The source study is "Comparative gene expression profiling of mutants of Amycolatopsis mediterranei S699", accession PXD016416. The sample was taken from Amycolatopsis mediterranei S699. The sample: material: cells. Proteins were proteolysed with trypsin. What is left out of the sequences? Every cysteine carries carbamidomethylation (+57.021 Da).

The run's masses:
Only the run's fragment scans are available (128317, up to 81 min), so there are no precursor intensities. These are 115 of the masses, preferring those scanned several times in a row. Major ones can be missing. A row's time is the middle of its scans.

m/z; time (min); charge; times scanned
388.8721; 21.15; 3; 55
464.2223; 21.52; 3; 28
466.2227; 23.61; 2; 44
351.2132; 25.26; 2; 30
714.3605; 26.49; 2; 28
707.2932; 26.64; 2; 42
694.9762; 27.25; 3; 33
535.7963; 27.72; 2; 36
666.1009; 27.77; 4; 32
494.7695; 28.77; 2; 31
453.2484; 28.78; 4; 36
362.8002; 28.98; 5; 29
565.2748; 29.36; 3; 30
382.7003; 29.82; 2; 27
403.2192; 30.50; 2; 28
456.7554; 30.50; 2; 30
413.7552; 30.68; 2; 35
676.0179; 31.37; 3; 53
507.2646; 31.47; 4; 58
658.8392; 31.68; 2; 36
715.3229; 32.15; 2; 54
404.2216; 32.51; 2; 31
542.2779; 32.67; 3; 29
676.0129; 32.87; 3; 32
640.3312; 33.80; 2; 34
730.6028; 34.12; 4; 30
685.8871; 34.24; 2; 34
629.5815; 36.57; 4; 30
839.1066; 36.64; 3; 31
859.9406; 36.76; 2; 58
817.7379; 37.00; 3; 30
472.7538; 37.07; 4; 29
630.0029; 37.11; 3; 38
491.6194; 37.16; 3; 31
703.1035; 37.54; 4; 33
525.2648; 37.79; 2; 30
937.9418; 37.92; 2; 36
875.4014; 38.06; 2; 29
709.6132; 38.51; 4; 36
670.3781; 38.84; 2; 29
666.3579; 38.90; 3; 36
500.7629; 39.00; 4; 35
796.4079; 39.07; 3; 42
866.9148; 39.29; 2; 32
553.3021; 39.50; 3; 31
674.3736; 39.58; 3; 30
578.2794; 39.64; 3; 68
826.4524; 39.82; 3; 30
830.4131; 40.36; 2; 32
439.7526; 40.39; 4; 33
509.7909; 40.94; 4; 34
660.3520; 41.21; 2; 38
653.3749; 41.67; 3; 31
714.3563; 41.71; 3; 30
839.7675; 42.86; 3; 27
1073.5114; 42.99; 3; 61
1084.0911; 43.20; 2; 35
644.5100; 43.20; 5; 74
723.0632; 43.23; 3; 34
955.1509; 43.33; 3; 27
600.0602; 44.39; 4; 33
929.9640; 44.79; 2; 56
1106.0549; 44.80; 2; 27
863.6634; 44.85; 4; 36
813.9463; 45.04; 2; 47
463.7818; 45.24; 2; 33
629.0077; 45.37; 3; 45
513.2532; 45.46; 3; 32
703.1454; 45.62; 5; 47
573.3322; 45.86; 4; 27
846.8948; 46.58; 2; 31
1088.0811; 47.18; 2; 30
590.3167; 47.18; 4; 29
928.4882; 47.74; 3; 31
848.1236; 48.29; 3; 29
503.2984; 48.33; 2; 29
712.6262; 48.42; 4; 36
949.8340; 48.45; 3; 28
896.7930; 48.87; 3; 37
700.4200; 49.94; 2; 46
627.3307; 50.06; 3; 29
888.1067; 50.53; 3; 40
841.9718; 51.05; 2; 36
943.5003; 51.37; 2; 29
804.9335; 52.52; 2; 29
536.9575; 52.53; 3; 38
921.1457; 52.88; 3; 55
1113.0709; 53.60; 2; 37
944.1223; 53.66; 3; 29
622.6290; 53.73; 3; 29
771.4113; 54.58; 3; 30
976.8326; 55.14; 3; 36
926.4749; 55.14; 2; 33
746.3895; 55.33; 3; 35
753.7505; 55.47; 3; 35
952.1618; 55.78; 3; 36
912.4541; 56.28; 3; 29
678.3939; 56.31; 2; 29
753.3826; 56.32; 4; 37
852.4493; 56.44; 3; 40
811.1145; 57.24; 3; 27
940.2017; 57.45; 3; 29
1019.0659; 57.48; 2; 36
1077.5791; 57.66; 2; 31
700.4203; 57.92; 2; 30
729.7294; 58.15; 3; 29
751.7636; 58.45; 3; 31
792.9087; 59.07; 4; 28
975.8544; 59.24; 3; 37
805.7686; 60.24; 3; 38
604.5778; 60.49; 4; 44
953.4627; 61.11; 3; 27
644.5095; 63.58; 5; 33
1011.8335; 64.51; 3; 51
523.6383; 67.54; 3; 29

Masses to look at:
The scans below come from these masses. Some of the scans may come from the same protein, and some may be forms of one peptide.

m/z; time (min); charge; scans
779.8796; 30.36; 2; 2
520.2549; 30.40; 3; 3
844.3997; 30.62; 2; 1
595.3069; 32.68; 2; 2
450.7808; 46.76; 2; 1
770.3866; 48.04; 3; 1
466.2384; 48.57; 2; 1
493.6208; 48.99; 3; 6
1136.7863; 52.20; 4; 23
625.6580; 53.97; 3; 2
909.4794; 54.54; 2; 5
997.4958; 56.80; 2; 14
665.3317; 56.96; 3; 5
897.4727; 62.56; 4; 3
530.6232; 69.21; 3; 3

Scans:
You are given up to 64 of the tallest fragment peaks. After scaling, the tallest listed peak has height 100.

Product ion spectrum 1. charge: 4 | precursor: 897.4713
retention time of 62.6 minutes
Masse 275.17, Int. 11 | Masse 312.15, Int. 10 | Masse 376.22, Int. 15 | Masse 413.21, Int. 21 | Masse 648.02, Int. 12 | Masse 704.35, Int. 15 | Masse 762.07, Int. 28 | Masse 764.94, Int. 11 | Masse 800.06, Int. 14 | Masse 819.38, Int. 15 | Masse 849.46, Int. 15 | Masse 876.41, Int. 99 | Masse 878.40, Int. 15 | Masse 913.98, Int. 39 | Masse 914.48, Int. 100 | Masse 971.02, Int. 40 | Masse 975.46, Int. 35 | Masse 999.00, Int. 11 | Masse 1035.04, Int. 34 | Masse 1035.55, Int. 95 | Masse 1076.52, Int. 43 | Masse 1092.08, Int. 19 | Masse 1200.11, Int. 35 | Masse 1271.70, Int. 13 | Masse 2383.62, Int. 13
Fragment ions:
275.17,y3 +AGK
376.22,y4 +T
704.35,y8
819.38,y9 +D
876.41,y10 +G
975.46,y11 +V
1076.52,y12 +T
849.46,b16 2+
913.98,b17 2+ +E
1035.04,b19 2+ +LE
Candidate: TLEKPLIDRPDGPPPAELEITDITVGDGAEATAGK
Posterior probability: 90%
From: Peptidyl-prolyl cis-trans isomerase (RAM_00300, A0A9R0NQ42)

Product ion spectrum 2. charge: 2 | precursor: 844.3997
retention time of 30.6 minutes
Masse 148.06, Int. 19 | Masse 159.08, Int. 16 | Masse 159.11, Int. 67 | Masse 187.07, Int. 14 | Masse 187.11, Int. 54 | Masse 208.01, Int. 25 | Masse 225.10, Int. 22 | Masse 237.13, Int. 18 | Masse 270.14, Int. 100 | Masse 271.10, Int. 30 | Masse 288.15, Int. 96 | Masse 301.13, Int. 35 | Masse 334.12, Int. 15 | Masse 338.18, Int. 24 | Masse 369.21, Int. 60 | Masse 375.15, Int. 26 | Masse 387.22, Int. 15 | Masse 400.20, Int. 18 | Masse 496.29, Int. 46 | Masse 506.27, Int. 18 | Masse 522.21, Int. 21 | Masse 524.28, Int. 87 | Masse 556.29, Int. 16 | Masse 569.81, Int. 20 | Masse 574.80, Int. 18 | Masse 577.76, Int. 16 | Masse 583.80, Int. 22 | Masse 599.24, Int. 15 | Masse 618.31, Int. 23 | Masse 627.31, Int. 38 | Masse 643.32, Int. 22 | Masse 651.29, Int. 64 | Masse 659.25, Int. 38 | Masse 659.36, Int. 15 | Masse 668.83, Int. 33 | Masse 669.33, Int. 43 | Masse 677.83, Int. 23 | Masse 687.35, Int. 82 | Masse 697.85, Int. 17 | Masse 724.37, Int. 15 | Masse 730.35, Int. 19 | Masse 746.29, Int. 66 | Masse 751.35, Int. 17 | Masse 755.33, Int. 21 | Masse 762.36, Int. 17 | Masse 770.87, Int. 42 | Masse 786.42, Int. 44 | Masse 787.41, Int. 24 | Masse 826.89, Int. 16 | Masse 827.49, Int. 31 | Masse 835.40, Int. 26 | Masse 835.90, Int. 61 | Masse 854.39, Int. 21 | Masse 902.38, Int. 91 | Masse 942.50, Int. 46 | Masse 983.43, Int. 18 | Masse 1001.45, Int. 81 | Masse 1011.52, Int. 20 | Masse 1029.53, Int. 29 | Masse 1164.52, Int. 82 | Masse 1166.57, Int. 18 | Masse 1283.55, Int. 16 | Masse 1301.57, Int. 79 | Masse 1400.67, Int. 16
Fragment ions:
148.06,y1 +E
334.12,y3 +GE
522.21,y5 +ST
746.29,y7 +SH
902.38,y9 +GV
1001.45,y10 +V
1164.52,y11 +Y
1301.57,y12 +H
651.29,y12 2+
751.35,y14 2+ +TV
187.11,b2 +SV
288.15,b3 +T
387.22,b4 +V
524.28,b5 +H
687.35,b6 +Y
786.42,b7 +V
942.50,b9 +GV
1029.53,b10 +S
583.80,b11 2+ +H
627.31,b12 2+ +S
770.87,b15 2+ +TGE
983.43,y10-H2O
1283.55,y12-H2O
270.14,b3-H2O
369.21,b4-H2O
506.27,b5-H2O
669.33,b6-H2O
1011.52,b10-H2O
574.80,b11-H2O 2+
618.31,b12-H2O 2+
668.83,b13-H2O 2+
159.11,a2
496.29,a5
835.40,precursor-H2O 2+
159.08,int TG
187.07,int GE
225.10,int SH
237.13,int VH
301.13,int HY
338.18,int TVH
375.15,int STGE
400.20,int VHY
Candidate: SVTVHYVGVSHSTGEE
Posterior probability: 99%
From: Peptidyl-prolyl cis-trans isomerase (RAM_00300, A0A9R0NQ42)

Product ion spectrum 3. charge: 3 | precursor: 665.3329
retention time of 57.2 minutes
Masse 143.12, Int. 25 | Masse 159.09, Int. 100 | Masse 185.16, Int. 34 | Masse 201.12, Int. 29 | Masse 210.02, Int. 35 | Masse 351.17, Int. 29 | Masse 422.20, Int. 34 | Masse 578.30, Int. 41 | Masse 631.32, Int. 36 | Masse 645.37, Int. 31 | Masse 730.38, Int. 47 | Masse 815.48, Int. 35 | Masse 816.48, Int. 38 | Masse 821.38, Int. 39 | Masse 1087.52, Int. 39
Fragment ions:
351.17,y3 +GM[Oxidation]K
422.20,y4 +A
578.30,y6 +GV
821.38,y8 +DQ
631.32,b7
730.38,b8 +V
1087.52,y11-CH4SO
201.12,int IS
159.09,imm W
Candidate: FGLGAGQVISGWDQGVAGM[Oxidation]K
Posterior probability: 90%
From: Peptidyl-prolyl cis-trans isomerase (RAM_00300, A0A9R0NQ42)

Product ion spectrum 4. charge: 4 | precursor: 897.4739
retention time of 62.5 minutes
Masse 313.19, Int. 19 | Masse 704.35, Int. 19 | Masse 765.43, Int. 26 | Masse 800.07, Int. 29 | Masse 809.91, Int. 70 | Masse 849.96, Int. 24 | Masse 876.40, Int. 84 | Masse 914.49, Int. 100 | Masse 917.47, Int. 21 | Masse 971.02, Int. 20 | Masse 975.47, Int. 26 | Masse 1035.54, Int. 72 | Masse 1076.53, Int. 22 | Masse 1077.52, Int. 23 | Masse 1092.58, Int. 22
The same precursor as scan 1 and at about the same time. Recurring here: that scan's y8, y10, y11 and y12.
Fragment ions:
704.35,y8
876.40,y10 +GD
975.47,y11 +V
1076.53,y12 +T
765.43,b14 2+
Candidate: TLEKPLIDRPDGPPPAELEITDITVGDGAEATAGK
Posterior probability: 60%
Other candidates: something unlisted [40%]
From: Peptidyl-prolyl cis-trans isomerase (RAM_00300, A0A9R0NQ42), if the peptide is right

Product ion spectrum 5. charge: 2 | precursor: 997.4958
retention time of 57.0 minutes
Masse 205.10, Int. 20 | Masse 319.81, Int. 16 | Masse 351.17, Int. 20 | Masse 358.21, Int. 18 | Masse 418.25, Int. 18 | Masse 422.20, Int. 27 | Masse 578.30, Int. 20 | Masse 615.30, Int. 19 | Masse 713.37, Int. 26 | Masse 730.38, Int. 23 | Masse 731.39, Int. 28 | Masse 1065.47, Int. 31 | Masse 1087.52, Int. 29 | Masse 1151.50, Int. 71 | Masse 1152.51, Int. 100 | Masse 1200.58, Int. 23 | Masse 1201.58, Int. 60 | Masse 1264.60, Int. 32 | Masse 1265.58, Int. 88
The same neutral mass as scan 3, at another charge and at about the same time. Recurring here: scan 3's b8, y3, y4 and y6.
Fragment ions:
351.17,y3 +GM[Oxidation]K
422.20,y4 +A
578.30,y6 +GV
1151.50,y11
1264.60,y12 +I
205.10,b2 +FG
730.38,b8
358.21,y4-CH4SO
1087.52,y11-CH4SO
713.37,b8-NH3
1152.51,y11 13C
Candidate: FGLGAGQVISGWDQGVAGM[Oxidation]K
Posterior probability: 90%
From: Peptidyl-prolyl cis-trans isomerase (RAM_00300, A0A9R0NQ42)

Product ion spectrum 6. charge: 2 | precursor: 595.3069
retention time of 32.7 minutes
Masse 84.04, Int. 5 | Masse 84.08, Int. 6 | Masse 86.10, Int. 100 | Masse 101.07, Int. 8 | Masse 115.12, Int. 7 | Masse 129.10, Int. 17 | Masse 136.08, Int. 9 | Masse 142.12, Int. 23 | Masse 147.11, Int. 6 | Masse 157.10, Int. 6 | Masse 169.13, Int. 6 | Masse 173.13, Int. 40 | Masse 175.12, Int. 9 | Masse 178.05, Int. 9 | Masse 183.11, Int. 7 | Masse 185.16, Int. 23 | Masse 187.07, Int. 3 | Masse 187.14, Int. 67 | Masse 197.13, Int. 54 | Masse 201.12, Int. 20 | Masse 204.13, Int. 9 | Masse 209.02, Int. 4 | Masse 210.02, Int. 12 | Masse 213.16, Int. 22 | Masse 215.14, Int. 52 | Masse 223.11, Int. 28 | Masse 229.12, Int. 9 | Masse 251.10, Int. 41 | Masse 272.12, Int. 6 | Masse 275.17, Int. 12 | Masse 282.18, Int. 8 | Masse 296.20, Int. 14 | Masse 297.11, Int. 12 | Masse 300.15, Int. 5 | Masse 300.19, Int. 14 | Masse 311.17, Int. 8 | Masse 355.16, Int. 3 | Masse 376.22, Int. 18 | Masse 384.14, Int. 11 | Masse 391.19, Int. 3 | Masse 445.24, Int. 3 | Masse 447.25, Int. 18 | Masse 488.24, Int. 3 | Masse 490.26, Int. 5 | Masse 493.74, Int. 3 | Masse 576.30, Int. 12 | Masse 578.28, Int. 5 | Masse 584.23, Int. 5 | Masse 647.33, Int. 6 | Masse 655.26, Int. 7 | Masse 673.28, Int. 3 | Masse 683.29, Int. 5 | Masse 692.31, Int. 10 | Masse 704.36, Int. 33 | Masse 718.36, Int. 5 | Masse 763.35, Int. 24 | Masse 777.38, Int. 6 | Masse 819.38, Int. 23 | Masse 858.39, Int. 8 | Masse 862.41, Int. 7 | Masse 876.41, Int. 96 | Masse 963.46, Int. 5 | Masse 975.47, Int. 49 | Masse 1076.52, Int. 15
Relative to scan 1, this peptide measures about 2397.26 Da lighter. The peaks in common include that scan's y3, y4, y8, y9, y10, y11 and y12.
Fragment ions:
147.11,y1 +K
204.13,y2 +G
275.17,y3 +A
376.22,y4 +T
447.25,y5 +A
576.30,y6 +E
647.33,y7 +A
704.36,y8 +G
819.38,y9 +D
876.41,y10 +G
975.47,y11 +V
488.24,y11 2+
1076.52,y12 +T
215.14,b2 +IT
129.10,y1-H2O
858.39,y10-H2O
197.13,b2-H2O
296.20,b3-H2O
187.14,a2
157.10,int VG
173.13,int TV-CO
183.11,int TV-H2O
201.12,int TV
272.12,int VGD
84.04,imm E-H2O
84.08,imm K-NH3
86.10,imm L/I
Candidate: ITVGDGAEATAGK
Posterior probability: 99%
From: Peptidyl-prolyl cis-trans isomerase (RAM_00300, A0A9R0NQ42)

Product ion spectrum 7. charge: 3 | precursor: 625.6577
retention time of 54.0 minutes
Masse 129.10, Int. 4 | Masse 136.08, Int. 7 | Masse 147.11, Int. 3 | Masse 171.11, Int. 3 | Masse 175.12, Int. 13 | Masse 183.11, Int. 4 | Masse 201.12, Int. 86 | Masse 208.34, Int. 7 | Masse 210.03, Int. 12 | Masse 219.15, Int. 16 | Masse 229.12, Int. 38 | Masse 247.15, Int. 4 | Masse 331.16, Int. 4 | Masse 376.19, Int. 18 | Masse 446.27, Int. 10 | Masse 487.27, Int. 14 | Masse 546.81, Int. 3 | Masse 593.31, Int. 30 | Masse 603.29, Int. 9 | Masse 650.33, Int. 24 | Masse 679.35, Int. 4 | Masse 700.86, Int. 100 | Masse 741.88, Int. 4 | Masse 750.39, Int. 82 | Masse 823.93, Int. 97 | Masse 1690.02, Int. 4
Fragment ions: no ion series assigned
Candidate: no peptide assigned

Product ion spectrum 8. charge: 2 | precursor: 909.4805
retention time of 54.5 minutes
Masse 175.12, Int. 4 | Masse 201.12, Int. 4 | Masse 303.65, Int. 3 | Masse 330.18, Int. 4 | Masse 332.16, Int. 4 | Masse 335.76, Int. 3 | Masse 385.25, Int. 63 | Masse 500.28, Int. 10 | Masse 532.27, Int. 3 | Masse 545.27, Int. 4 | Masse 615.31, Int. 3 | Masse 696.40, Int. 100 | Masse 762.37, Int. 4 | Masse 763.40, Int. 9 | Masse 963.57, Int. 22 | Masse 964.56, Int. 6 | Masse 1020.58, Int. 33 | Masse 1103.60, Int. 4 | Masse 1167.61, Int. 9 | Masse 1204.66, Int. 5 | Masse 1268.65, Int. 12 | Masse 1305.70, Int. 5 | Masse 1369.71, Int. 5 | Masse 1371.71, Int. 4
Fragment ions:
175.12,y1 +R
385.25,y3 +PL
500.28,y4 +D
696.40,y6 +PV
963.57,y9 +PGI
1020.58,y10 +G
1167.61,y11 +M[Oxidation]
1268.65,y12 +T
1369.71,y13 +T
201.12,b2 +VT
1204.66,y12-CH4SO
330.18,b3-H2O
532.27,b5-H2O
Candidate: VTFTTTM[Oxidation]GPGIPVDPLR
Posterior probability: 99%
From: Large ribosomal subunit protein uL1 (rplA, A0A9R0NR46)

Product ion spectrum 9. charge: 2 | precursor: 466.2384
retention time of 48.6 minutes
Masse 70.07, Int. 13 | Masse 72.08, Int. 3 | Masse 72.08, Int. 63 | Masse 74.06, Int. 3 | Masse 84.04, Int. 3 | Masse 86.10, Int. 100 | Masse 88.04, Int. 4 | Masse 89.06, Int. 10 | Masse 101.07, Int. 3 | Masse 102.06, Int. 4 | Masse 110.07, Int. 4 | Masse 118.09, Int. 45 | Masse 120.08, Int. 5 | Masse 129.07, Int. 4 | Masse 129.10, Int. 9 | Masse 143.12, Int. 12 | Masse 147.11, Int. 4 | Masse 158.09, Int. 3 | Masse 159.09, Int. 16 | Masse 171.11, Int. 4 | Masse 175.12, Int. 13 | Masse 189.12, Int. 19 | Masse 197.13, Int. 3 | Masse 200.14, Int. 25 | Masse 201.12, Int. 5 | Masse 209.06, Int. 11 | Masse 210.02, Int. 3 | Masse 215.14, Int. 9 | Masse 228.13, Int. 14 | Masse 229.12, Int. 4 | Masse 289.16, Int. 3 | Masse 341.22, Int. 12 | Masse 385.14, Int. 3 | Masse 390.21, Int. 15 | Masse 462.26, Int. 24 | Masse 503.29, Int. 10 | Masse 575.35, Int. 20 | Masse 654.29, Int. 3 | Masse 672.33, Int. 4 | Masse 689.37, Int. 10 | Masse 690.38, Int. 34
Fragment ions:
118.09,y1 +V
189.12,y2 +A
228.13,b2 +NL
341.22,b3 +L
171.11,y2-H2O
200.14,a2
201.12,int LS
72.08,imm V
84.04,imm E-H2O
86.10,imm L/I
88.04,imm D
102.06,imm E
Candidate: NLLSDEAAV
Posterior probability: 60%
Other candidates: something unlisted [40%]
From: Large ribosomal subunit protein uL1 (rplA, A0A9R0NR46), if the peptide is right

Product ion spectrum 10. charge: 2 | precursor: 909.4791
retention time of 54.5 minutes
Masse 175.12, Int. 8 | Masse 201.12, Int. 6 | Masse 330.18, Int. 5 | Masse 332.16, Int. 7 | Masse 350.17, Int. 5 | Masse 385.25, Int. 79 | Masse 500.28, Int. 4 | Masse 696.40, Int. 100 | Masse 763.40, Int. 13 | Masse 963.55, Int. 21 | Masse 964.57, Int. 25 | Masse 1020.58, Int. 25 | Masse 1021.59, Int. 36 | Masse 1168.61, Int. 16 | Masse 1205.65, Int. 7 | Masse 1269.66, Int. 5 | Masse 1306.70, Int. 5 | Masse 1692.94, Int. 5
The same precursor as scan 8 and at about the same time. Shared peaks include scan 8's b2, y1, y3, y4, y6, y9 and y10.
Fragment ions:
175.12,y1 +R
385.25,y3 +PL
500.28,y4 +D
696.40,y6 +PV
963.55,y9 +PGI
1020.58,y10 +G
201.12,b2 +VT
330.18,b3-H2O
332.16,int TFT-H2O
350.17,int TFT
Candidate: VTFTTTM[Oxidation]GPGIPVDPLR
Posterior probability: 90%
From: Large ribosomal subunit protein uL1 (rplA, A0A9R0NR46)

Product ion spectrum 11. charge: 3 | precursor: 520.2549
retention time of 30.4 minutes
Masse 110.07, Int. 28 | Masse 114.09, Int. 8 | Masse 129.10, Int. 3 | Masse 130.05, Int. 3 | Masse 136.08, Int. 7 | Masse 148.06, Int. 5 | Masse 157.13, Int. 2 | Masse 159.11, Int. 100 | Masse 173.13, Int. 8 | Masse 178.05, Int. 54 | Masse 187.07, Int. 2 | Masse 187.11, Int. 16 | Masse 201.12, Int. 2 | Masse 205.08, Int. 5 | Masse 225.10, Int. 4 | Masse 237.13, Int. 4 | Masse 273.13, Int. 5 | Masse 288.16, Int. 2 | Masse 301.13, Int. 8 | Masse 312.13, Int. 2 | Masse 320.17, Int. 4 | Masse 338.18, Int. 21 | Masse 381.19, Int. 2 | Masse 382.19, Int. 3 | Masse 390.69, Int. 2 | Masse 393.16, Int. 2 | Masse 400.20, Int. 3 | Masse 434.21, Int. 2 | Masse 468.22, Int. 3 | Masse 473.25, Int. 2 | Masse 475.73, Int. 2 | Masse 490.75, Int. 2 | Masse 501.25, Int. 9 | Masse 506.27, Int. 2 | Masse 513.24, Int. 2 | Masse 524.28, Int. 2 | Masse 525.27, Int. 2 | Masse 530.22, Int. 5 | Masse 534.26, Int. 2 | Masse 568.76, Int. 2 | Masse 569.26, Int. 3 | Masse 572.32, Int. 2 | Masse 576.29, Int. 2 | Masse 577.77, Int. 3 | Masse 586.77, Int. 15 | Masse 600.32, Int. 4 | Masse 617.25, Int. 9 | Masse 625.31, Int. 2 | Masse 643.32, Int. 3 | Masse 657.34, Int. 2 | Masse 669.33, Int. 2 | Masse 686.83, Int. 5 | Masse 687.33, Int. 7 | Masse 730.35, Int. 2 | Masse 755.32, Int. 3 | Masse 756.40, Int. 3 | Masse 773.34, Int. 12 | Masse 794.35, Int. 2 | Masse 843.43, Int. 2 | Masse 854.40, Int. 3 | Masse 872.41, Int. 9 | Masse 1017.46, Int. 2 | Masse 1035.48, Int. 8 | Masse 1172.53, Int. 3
Against scan 2, the neutral mass is about 129.04 Da lighter. The peaks in common include that scan's b2, b3, b5 and y1. Moved by the same mass: scan 2's y3 to 205.08 (y2 here), y5 to 393.16 (y4 here), y7 to 617.25 (y6 here), y9 to 773.34 (y8 here), y10 to 872.41 (y9 here).
Fragment ions:
148.06,y1 +E
205.08,y2 +G
393.16,y4 +ST
530.22,y5 +H
617.25,y6 +S
773.34,y8 +GV
872.41,y9 +V
1035.48,y10 +Y
1172.53,y11 +H
586.77,y11 2+
686.83,y13 2+ +TV
187.11,b2 +SV
288.16,b3 +T
524.28,b5 +VH
843.43,b8 +YVG
130.05,y1-H2O
187.07,y2-H2O
755.32,y8-H2O
854.40,y9-H2O
1017.46,y10-H2O
577.77,y11-H2O 2+
506.27,b5-H2O
669.33,b6-H2O
159.11,a2
173.13,int VT-CO
201.12,int VT
225.10,int SH
237.13,int VH
273.13,int HY-CO
301.13,int HY
312.13,int SHS
320.17,int TVH-H2O
338.18,int TVH
381.19,int GVSH
400.20,int VHY
501.25,int TVHY
110.07,imm H
136.08,imm Y
687.33,y13 2+ 13C
Candidate: SVTVHYVGVSHSTGE
Posterior probability: 99%
From: Peptidyl-prolyl cis-trans isomerase (RAM_00300, A0A9R0NQ42)

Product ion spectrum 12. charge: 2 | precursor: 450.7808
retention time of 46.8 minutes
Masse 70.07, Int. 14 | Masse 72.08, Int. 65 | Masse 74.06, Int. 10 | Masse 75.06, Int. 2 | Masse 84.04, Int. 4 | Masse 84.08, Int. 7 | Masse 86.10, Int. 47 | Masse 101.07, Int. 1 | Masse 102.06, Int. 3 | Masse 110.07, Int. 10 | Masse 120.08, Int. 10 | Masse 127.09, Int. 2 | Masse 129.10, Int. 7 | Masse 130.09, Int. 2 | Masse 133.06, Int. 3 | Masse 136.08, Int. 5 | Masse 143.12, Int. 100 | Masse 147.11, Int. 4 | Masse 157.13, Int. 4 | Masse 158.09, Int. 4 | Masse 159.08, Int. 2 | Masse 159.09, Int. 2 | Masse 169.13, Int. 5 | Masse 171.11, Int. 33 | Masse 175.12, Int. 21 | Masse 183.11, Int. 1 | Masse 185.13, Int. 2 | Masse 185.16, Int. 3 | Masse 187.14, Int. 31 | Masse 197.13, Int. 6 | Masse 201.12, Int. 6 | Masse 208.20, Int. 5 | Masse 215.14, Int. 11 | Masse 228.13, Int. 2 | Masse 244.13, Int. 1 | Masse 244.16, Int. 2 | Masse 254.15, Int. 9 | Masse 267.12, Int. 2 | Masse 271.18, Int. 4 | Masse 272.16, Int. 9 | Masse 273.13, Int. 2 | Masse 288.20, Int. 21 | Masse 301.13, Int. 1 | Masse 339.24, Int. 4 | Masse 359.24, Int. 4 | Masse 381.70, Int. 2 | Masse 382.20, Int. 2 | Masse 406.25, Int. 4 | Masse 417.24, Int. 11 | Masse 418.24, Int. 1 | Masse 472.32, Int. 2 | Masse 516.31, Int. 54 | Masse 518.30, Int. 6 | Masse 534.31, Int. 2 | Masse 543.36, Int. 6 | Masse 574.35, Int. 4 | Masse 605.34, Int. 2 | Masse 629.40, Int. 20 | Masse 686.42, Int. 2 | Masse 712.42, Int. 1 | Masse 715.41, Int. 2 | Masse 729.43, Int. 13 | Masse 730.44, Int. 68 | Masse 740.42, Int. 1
Fragment ions:
175.12,y1 +R
288.20,y2 +L
417.24,y3 +E
516.31,y4 +V
629.40,y5 +I
730.44,y6 +T
171.11,b2 +AV
272.16,b3 +T
158.09,y1-NH3
271.18,y2-NH3
254.15,b3-H2O
143.12,a2
244.16,a3
183.11,int VT-H2O
187.14,int TI-CO
197.13,int TI-H2O
201.12,int VT
215.14,int TI
72.08,imm V
74.06,imm T
84.04,imm E-H2O
86.10,imm L/I
102.06,imm E
Candidate: AVTIVELR
Posterior probability: 99%
From: DUF3024 domain-containing protein (RAM_00875, A0A9R0U5L4)

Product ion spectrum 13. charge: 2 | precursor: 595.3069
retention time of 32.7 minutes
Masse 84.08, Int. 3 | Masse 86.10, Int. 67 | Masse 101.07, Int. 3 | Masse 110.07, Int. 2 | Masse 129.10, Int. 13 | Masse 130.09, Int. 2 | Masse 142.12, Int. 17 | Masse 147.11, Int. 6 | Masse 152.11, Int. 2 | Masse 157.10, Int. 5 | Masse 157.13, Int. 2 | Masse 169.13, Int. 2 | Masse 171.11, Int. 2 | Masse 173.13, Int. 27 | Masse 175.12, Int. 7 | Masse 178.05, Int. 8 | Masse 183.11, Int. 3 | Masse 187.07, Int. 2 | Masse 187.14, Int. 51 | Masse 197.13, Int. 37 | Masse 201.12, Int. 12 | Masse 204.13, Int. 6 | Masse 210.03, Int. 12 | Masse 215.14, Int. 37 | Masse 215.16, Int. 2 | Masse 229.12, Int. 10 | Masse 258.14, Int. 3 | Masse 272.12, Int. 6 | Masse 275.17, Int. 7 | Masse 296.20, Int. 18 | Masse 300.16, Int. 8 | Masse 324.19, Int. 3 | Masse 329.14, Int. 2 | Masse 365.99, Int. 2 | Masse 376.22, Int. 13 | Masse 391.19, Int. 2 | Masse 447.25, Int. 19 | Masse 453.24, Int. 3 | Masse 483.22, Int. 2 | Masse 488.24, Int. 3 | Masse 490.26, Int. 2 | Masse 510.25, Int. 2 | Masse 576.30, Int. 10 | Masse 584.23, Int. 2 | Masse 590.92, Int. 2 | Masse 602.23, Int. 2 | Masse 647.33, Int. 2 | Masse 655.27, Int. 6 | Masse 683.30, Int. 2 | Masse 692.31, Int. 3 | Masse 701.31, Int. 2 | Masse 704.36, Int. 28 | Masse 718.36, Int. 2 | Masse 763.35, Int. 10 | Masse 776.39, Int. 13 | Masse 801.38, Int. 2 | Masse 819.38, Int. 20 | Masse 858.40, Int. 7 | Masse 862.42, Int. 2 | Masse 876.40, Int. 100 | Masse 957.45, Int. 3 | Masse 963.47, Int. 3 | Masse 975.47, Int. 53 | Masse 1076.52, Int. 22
The same precursor as scan 6 and at about the same time. Recurring here: scan 6's y6, y7, y8, y9, y10, y11, y11 2+ and y12.
Fragment ions:
147.11,y1 +K
204.13,y2 +G
275.17,y3 +A
376.22,y4 +T
447.25,y5 +A
576.30,y6 +E
647.33,y7 +A
704.36,y8 +G
819.38,y9 +D
876.40,y10 +G
975.47,y11 +V
488.24,y11 2+
1076.52,y12 +T
215.14,b2 +IT
129.10,y1-H2O
130.09,y1-NH3
258.14,y3-NH3
858.40,y10-H2O
197.13,b2-H2O
296.20,b3-H2O
187.14,a2
157.10,int VG
173.13,int TV-CO
183.11,int TV-H2O
201.12,int TV
272.12,int VGD
329.14,int VGDG
84.08,imm K-NH3
86.10,imm L/I
Candidate: ITVGDGAEATAGK
Posterior probability: 99%
From: Peptidyl-prolyl cis-trans isomerase (RAM_00300, A0A9R0NQ42)

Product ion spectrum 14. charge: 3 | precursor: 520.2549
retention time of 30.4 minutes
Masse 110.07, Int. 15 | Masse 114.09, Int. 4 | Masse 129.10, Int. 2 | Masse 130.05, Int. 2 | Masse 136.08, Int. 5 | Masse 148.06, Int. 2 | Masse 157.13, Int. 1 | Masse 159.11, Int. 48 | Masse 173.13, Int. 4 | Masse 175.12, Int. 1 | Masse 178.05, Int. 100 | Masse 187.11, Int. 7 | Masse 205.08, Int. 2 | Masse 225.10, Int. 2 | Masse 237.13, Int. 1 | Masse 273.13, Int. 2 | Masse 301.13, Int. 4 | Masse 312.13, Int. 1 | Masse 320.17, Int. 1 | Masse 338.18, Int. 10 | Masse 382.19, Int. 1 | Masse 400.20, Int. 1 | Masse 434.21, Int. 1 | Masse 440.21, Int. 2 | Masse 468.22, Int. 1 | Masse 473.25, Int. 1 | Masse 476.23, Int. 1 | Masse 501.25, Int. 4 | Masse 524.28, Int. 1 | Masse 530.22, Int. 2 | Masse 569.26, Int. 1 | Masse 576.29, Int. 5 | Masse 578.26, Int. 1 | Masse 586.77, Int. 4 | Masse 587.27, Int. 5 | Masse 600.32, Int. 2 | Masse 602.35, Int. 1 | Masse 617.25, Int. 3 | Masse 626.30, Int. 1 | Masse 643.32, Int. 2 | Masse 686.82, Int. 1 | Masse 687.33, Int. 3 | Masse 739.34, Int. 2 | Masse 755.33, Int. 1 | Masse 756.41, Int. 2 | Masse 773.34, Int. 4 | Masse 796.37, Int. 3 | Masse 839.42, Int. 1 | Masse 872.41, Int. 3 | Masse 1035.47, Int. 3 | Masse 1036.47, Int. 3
The same precursor as scan 11 and at about the same time. The peaks in common include that scan's y2, y5, y6, y8, y9, y10, y11 2+ and y13 2+.
Fragment ions:
148.06,y1 +E
205.08,y2 +G
530.22,y5 +HST
617.25,y6 +S
773.34,y8 +GV
872.41,y9 +V
1035.47,y10 +Y
586.77,y11 2+ +H
686.82,y13 2+ +TV
187.11,b2 +SV
524.28,b5 +TVH
130.05,y1-H2O
755.33,y8-H2O
159.11,a2
312.13,int SHS
320.17,int TVH-H2O
338.18,int TVH
400.20,int VHY
501.25,int TVHY
110.07,imm H
136.08,imm Y
587.27,y11 2+ 13C
1036.47,y10 13C
Candidate: SVTVHYVGVSHSTGE
Posterior probability: 99%
From: Peptidyl-prolyl cis-trans isomerase (RAM_00300, A0A9R0NQ42)

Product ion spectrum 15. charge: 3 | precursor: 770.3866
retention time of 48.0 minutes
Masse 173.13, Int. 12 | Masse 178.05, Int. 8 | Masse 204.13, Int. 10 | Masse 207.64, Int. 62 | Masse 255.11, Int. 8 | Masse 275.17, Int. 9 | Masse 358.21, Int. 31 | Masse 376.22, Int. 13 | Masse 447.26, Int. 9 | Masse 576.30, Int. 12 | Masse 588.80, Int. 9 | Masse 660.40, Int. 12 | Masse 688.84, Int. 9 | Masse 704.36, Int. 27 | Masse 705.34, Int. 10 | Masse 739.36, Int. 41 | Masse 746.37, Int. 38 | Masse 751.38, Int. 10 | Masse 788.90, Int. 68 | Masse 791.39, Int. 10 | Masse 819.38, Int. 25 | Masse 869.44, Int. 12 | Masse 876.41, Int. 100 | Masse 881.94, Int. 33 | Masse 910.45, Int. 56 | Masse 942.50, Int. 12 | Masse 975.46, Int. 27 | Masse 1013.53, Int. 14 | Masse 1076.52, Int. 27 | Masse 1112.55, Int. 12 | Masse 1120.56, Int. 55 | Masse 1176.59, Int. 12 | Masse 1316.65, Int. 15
Relative to scan 6, this peptide measures about 1119.54 Da heavier. Recurring here: scan 6's y4, y5, y6, y8, y9, y10, y11 and y12.
Fragment ions:
204.13,y2 +GK
275.17,y3 +A
376.22,y4 +T
447.26,y5 +A
576.30,y6 +E
704.36,y8 +GA
819.38,y9 +D
876.41,y10 +G
975.46,y11 +V
1076.52,y12 +T
791.39,b8
1120.56,b11 +ITD
358.21,y4-H2O
751.38,y16-NH3 2+
1316.65,b13-H2O
Candidate: GPPPAELEITDITVGDGAEATAGK
Posterior probability: 99%
From: Peptidyl-prolyl cis-trans isomerase (RAM_00300, A0A9R0NQ42)

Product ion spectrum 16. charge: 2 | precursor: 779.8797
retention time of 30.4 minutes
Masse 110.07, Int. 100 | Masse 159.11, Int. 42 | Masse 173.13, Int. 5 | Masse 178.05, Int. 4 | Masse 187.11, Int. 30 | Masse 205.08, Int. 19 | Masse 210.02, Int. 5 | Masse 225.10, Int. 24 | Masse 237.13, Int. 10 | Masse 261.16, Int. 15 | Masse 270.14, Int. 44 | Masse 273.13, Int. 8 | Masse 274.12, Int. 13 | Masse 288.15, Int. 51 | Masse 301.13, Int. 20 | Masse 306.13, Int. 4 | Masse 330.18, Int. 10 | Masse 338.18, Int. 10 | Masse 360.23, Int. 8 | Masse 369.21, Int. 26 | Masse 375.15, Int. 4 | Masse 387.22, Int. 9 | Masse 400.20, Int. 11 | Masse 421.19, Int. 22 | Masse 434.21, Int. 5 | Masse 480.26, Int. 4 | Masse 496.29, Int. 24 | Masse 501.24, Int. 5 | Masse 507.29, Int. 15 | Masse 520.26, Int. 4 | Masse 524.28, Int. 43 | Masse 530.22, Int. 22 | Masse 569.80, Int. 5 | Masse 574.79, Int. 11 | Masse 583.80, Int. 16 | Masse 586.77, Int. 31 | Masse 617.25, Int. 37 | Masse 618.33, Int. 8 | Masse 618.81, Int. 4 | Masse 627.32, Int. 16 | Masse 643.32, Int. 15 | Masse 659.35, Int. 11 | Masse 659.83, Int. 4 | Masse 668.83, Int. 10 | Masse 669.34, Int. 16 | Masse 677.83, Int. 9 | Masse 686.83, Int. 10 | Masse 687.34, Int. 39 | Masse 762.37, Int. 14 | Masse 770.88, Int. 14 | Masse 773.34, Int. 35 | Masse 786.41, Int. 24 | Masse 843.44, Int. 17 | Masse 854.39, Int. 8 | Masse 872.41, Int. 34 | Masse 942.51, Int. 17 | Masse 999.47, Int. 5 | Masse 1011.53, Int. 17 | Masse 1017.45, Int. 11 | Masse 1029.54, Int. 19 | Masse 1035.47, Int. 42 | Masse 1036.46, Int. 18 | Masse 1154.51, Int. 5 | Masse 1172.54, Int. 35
The same neutral mass as scan 11, in a different charge state and at about the same time. Shared peaks include that scan's y5, y6, y8, y9, y10, y11, y11 2+ and y13 2+.
Fragment ions:
205.08,y2 +GE
306.13,y3 +T
530.22,y5 +HS
617.25,y6 +S
773.34,y8 +GV
872.41,y9 +V
1035.47,y10 +Y
1172.54,y11 +H
586.77,y11 2+
686.83,y13 2+ +TV
187.11,b2 +SV
288.15,b3 +T
387.22,b4 +V
524.28,b5 +H
687.34,b6 +Y
786.41,b7 +V
843.44,b8 +G
942.51,b9 +V
1029.54,b10 +S
583.80,b11 2+ +H
627.32,b12 2+ +S
677.83,b13 2+ +T
375.15,y4-H2O
854.39,y9-H2O
1017.45,y10-H2O
1154.51,y11-H2O
270.14,b3-H2O
369.21,b4-H2O
669.34,b6-H2O
1011.53,b10-H2O
574.79,b11-H2O 2+
668.83,b13-H2O 2+
159.11,a2
496.29,a5
659.35,a6
770.88,precursor-H2O 2+
225.10,int SH
237.13,int VH
273.13,int HY-CO
301.13,int HY
338.18,int TVH
400.20,int VHY
501.24,int TVHY
110.07,imm H
Candidate: SVTVHYVGVSHSTGE
Posterior probability: 99%
From: Peptidyl-prolyl cis-trans isomerase (RAM_00300, A0A9R0NQ42)

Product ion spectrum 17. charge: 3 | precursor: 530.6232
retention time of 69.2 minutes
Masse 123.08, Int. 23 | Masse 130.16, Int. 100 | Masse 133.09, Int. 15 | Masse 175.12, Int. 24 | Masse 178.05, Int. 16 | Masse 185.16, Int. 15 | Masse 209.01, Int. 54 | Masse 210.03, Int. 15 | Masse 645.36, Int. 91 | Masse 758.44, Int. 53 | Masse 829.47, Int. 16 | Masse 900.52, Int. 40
Fragment ions:
175.12,y1 +R
645.36,y5
758.44,y6 +L
829.47,y7 +A
900.52,y8 +A
185.16,a2
Candidate: LVENYAAALDEILR
Posterior probability: 90%
From: Large ribosomal subunit protein uL1 (rplA, A0A9R0NR46)

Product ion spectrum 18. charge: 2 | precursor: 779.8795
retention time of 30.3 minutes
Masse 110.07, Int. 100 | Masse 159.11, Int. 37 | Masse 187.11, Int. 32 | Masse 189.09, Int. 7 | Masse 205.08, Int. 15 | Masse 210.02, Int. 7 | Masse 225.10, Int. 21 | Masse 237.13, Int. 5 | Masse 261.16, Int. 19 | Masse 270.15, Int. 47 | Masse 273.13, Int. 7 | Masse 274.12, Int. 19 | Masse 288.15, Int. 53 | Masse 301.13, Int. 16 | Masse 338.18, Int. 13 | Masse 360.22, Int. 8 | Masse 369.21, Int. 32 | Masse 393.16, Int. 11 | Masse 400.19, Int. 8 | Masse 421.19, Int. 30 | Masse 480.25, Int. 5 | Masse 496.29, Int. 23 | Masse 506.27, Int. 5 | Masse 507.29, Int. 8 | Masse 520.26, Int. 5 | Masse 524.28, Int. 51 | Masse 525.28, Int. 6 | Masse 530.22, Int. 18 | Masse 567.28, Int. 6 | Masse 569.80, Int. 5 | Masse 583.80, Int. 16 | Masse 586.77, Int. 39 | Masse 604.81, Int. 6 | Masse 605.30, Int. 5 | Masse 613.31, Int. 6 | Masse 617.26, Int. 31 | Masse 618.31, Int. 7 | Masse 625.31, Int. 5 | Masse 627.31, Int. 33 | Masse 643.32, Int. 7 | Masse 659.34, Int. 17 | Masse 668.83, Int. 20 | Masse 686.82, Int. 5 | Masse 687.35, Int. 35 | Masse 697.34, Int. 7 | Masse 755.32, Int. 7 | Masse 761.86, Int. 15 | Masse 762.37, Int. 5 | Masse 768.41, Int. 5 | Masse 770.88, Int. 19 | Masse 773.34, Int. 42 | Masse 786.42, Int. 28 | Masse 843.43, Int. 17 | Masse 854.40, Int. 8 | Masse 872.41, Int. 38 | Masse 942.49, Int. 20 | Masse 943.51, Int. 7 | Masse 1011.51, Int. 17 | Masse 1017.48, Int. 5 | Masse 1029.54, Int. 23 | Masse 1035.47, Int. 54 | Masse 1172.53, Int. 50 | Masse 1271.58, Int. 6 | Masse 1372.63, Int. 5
Same precursor as scan 16 and at about the same time. Shared peaks include that scan's y2, y5, y6, y8, y9, y10, y11 and y11 2+.
Fragment ions:
205.08,y2 +GE
393.16,y4 +ST
530.22,y5 +H
617.26,y6 +S
773.34,y8 +GV
872.41,y9 +V
1035.47,y10 +Y
1172.53,y11 +H
586.77,y11 2+
1271.58,y12 +V
1372.63,y13 +T
686.82,y13 2+
187.11,b2 +SV
288.15,b3 +T
524.28,b5 +VH
687.35,b6 +Y
786.42,b7 +V
843.43,b8 +G
942.49,b9 +V
1029.54,b10 +S
583.80,b11 2+ +H
627.31,b12 2+ +S
755.32,y8-H2O
854.40,y9-H2O
1017.48,y10-H2O
270.15,b3-H2O
369.21,b4-H2O
506.27,b5-H2O
768.41,b7-H2O
1011.51,b10-H2O
618.31,b12-H2O 2+
668.83,b13-H2O 2+
697.34,b14-H2O 2+
159.11,a2
496.29,a5
659.34,a6
770.88,precursor-H2O 2+
189.09,int ST
225.10,int SH
237.13,int VH
273.13,int HY-CO
301.13,int HY
338.18,int TVH
400.19,int VHY
110.07,imm H
Candidate: SVTVHYVGVSHSTGE
Posterior probability: 99%
From: Peptidyl-prolyl cis-trans isomerase (RAM_00300, A0A9R0NQ42)

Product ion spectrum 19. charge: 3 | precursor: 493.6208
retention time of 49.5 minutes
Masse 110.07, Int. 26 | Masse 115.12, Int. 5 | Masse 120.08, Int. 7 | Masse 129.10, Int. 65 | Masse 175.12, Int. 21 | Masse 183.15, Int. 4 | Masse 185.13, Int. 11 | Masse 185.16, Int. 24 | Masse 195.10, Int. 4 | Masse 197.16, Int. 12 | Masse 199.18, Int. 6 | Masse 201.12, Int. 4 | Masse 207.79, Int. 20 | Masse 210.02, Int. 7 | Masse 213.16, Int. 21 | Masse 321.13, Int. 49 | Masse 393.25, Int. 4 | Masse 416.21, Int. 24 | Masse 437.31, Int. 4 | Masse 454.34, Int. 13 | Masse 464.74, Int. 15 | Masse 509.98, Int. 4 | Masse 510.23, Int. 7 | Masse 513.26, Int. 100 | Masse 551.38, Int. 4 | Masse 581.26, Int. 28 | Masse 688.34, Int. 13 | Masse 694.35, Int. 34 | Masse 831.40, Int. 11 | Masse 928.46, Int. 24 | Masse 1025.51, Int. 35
Fragment ions:
175.12,y1 +R
510.23,y4 +YGD
581.26,y5 +A
694.35,y6 +L
416.21,y7 2+ +H
928.46,y8 +P
464.74,y8 2+
1025.51,y9 +P
513.26,y9 2+
454.34,b4
393.25,b7 2+ +PPH
437.31,b4-NH3
185.13,int LA
185.16,int LV-CO
213.16,int LV
110.07,imm H
Candidate: KLVIPPHLAYGDR
Posterior probability: 99%
From: Peptidyl-prolyl cis-trans isomerase (RAM_00300, A0A9R0NQ42)

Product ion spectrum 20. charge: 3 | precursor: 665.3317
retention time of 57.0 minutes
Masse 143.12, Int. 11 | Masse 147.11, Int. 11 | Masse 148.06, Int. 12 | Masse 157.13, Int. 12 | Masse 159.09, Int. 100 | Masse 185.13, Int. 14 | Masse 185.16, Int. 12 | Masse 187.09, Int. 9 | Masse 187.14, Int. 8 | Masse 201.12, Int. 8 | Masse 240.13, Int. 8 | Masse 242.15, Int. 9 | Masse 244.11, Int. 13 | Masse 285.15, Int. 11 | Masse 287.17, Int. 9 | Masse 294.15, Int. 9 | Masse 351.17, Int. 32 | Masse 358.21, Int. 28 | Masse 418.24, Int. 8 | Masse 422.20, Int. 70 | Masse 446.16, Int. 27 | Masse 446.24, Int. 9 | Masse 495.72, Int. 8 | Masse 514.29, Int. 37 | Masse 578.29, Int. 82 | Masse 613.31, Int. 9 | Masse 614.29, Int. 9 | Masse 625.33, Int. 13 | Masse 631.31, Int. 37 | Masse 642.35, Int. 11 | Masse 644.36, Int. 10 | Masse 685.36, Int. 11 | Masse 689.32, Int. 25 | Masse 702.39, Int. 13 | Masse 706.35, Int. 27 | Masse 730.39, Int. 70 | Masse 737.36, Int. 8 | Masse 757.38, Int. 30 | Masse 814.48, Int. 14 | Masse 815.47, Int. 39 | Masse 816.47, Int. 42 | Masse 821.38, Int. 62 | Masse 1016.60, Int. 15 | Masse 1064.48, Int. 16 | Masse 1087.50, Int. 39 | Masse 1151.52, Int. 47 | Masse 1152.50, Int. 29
Same precursor as scan 3 and at about the same time. Shared peaks include scan 3's b7, b8, y3, y4, y6 and y8.
Fragment ions:
147.11,y1 +K
294.15,y2 +M[Oxidation]
351.17,y3 +G
422.20,y4 +A
578.29,y6 +GV
706.35,y7 +Q
821.38,y8 +D
1064.48,y10 +GW
1151.52,y11 +S
446.24,b5
631.31,b7 +GQ
730.39,b8 +V
287.17,y3-CH4SO
358.21,y4-CH4SO
514.29,y6-CH4SO
642.35,y7-CH4SO
689.32,y7-NH3
757.38,y8-CH4SO
495.72,y9-NH3 2+
1087.50,y11-CH4SO
737.36,y14-H2O 2+
187.09,b2-H2O
613.31,b7-H2O
614.29,b7-NH3
418.24,a5
702.39,a8
201.12,int IS
242.15,int LGA
244.11,int GW
285.15,int GQV
446.16,int SGWD
159.09,imm W
Candidate: FGLGAGQVISGWDQGVAGM[Oxidation]K
Posterior probability: 99%
From: Peptidyl-prolyl cis-trans isomerase (RAM_00300, A0A9R0NQ42)

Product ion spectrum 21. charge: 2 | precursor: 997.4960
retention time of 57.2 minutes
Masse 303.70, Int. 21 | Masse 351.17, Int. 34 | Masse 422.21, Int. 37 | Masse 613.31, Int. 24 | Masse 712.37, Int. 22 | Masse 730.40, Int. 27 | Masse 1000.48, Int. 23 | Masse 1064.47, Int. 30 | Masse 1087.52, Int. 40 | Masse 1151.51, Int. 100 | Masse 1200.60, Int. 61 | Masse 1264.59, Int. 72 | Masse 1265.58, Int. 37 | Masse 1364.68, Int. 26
Same precursor as scan 5 and at about the same time. Shared peaks include that scan's b8, y3, y4, y11 and y12.
Fragment ions:
351.17,y3 +GM[Oxidation]K
422.21,y4 +A
1064.47,y10
1151.51,y11 +S
1264.59,y12 +I
730.40,b8
1000.48,y10-CH4SO
1087.52,y11-CH4SO
1200.60,y12-CH4SO
613.31,b7-H2O
712.37,b8-H2O
Candidate: FGLGAGQVISGWDQGVAGM[Oxidation]K
Posterior probability: 90%
From: Peptidyl-prolyl cis-trans isomerase (RAM_00300, A0A9R0NQ42)

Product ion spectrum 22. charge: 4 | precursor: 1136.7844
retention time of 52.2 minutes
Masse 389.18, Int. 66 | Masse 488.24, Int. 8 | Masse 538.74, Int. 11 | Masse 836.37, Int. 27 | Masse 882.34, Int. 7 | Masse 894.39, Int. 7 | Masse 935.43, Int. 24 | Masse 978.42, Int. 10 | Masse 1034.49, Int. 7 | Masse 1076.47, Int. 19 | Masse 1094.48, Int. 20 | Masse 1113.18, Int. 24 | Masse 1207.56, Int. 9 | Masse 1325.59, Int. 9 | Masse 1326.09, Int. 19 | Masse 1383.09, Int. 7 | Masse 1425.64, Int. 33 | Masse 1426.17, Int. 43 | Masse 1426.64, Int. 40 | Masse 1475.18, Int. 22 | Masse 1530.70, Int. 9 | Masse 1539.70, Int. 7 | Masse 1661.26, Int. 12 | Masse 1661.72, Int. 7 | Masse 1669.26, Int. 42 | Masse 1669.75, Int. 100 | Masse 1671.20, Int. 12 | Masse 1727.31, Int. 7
Fragment ions: no ion series assigned
Candidate: none found

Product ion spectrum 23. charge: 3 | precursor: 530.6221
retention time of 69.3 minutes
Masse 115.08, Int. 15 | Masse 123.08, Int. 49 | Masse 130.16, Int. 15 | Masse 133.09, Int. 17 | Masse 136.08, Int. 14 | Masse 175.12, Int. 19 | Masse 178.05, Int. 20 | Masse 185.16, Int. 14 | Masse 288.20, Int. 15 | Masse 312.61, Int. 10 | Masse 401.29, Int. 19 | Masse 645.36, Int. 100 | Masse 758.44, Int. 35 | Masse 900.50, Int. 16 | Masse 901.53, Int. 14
Same precursor as scan 17 and at about the same time. Recurring here: that scan's y1, y5, y6 and y8.
Fragment ions:
175.12,y1 +R
288.20,y2 +L
401.29,y3 +I
645.36,y5 +DE
758.44,y6 +L
900.50,y8 +AA
185.16,a2
136.08,imm Y
Candidate: LVENYAAALDEILR
Posterior probability: 90%
From: Large ribosomal subunit protein uL1 (rplA, A0A9R0NR46)

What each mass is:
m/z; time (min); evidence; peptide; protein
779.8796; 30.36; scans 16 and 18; SVTVHYVGVSHSTGE; Peptidyl-prolyl cis-trans isomerase (A0A9R0NQ42)
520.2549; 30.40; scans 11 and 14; SVTVHYVGVSHSTGE; Peptidyl-prolyl cis-trans isomerase (A0A9R0NQ42)
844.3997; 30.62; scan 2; SVTVHYVGVSHSTGEE; Peptidyl-prolyl cis-trans isomerase (A0A9R0NQ42)
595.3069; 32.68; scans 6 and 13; ITVGDGAEATAGK; Peptidyl-prolyl cis-trans isomerase (A0A9R0NQ42)
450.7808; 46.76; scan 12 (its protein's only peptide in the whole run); AVTIVELR; DUF3024 domain-containing protein (A0A9R0U5L4) (rests on one peptide)
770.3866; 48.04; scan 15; GPPPAELEITDITVGDGAEATAGK; Peptidyl-prolyl cis-trans isomerase (A0A9R0NQ42)
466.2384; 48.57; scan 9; NLLSDEAAV (uncertain); rplA, if the peptide is right
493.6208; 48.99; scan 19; KLVIPPHLAYGDR; Peptidyl-prolyl cis-trans isomerase (A0A9R0NQ42)
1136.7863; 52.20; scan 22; unknown; -
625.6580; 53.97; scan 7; unknown; -
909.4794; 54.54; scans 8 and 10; VTFTTTM[Oxidation]GPGIPVDPLR; rplA
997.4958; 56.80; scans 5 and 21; FGLGAGQVISGWDQGVAGM[Oxidation]K; Peptidyl-prolyl cis-trans isomerase (A0A9R0NQ42)
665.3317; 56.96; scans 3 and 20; FGLGAGQVISGWDQGVAGM[Oxidation]K; Peptidyl-prolyl cis-trans isomerase (A0A9R0NQ42)
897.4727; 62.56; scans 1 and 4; TLEKPLIDRPDGPPPAELEITDITVGDGAEATAGK; Peptidyl-prolyl cis-trans isomerase (A0A9R0NQ42)
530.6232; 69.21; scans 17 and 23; LVENYAAALDEILR; rplA

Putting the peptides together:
- Scans 1, 2, 3, 5, 6, 11, 13, 14, 15, 16, 18, 19, 20 and 21: 7 peptides of Peptidyl-prolyl cis-trans isomerase (RAM_00300, A0A9R0NQ42). These scans cover residues 2-52, 65-84 and 90-102 of its 124 residues. Scan 4 may belong here too.
- Scans 8, 10, 17 and 23: 2 peptides of Large ribosomal subunit protein uL1 (rplA, A0A9R0NR46). These scans cover residues 185-198 and 212-228 of its 239 residues. Scan 9 may belong here too.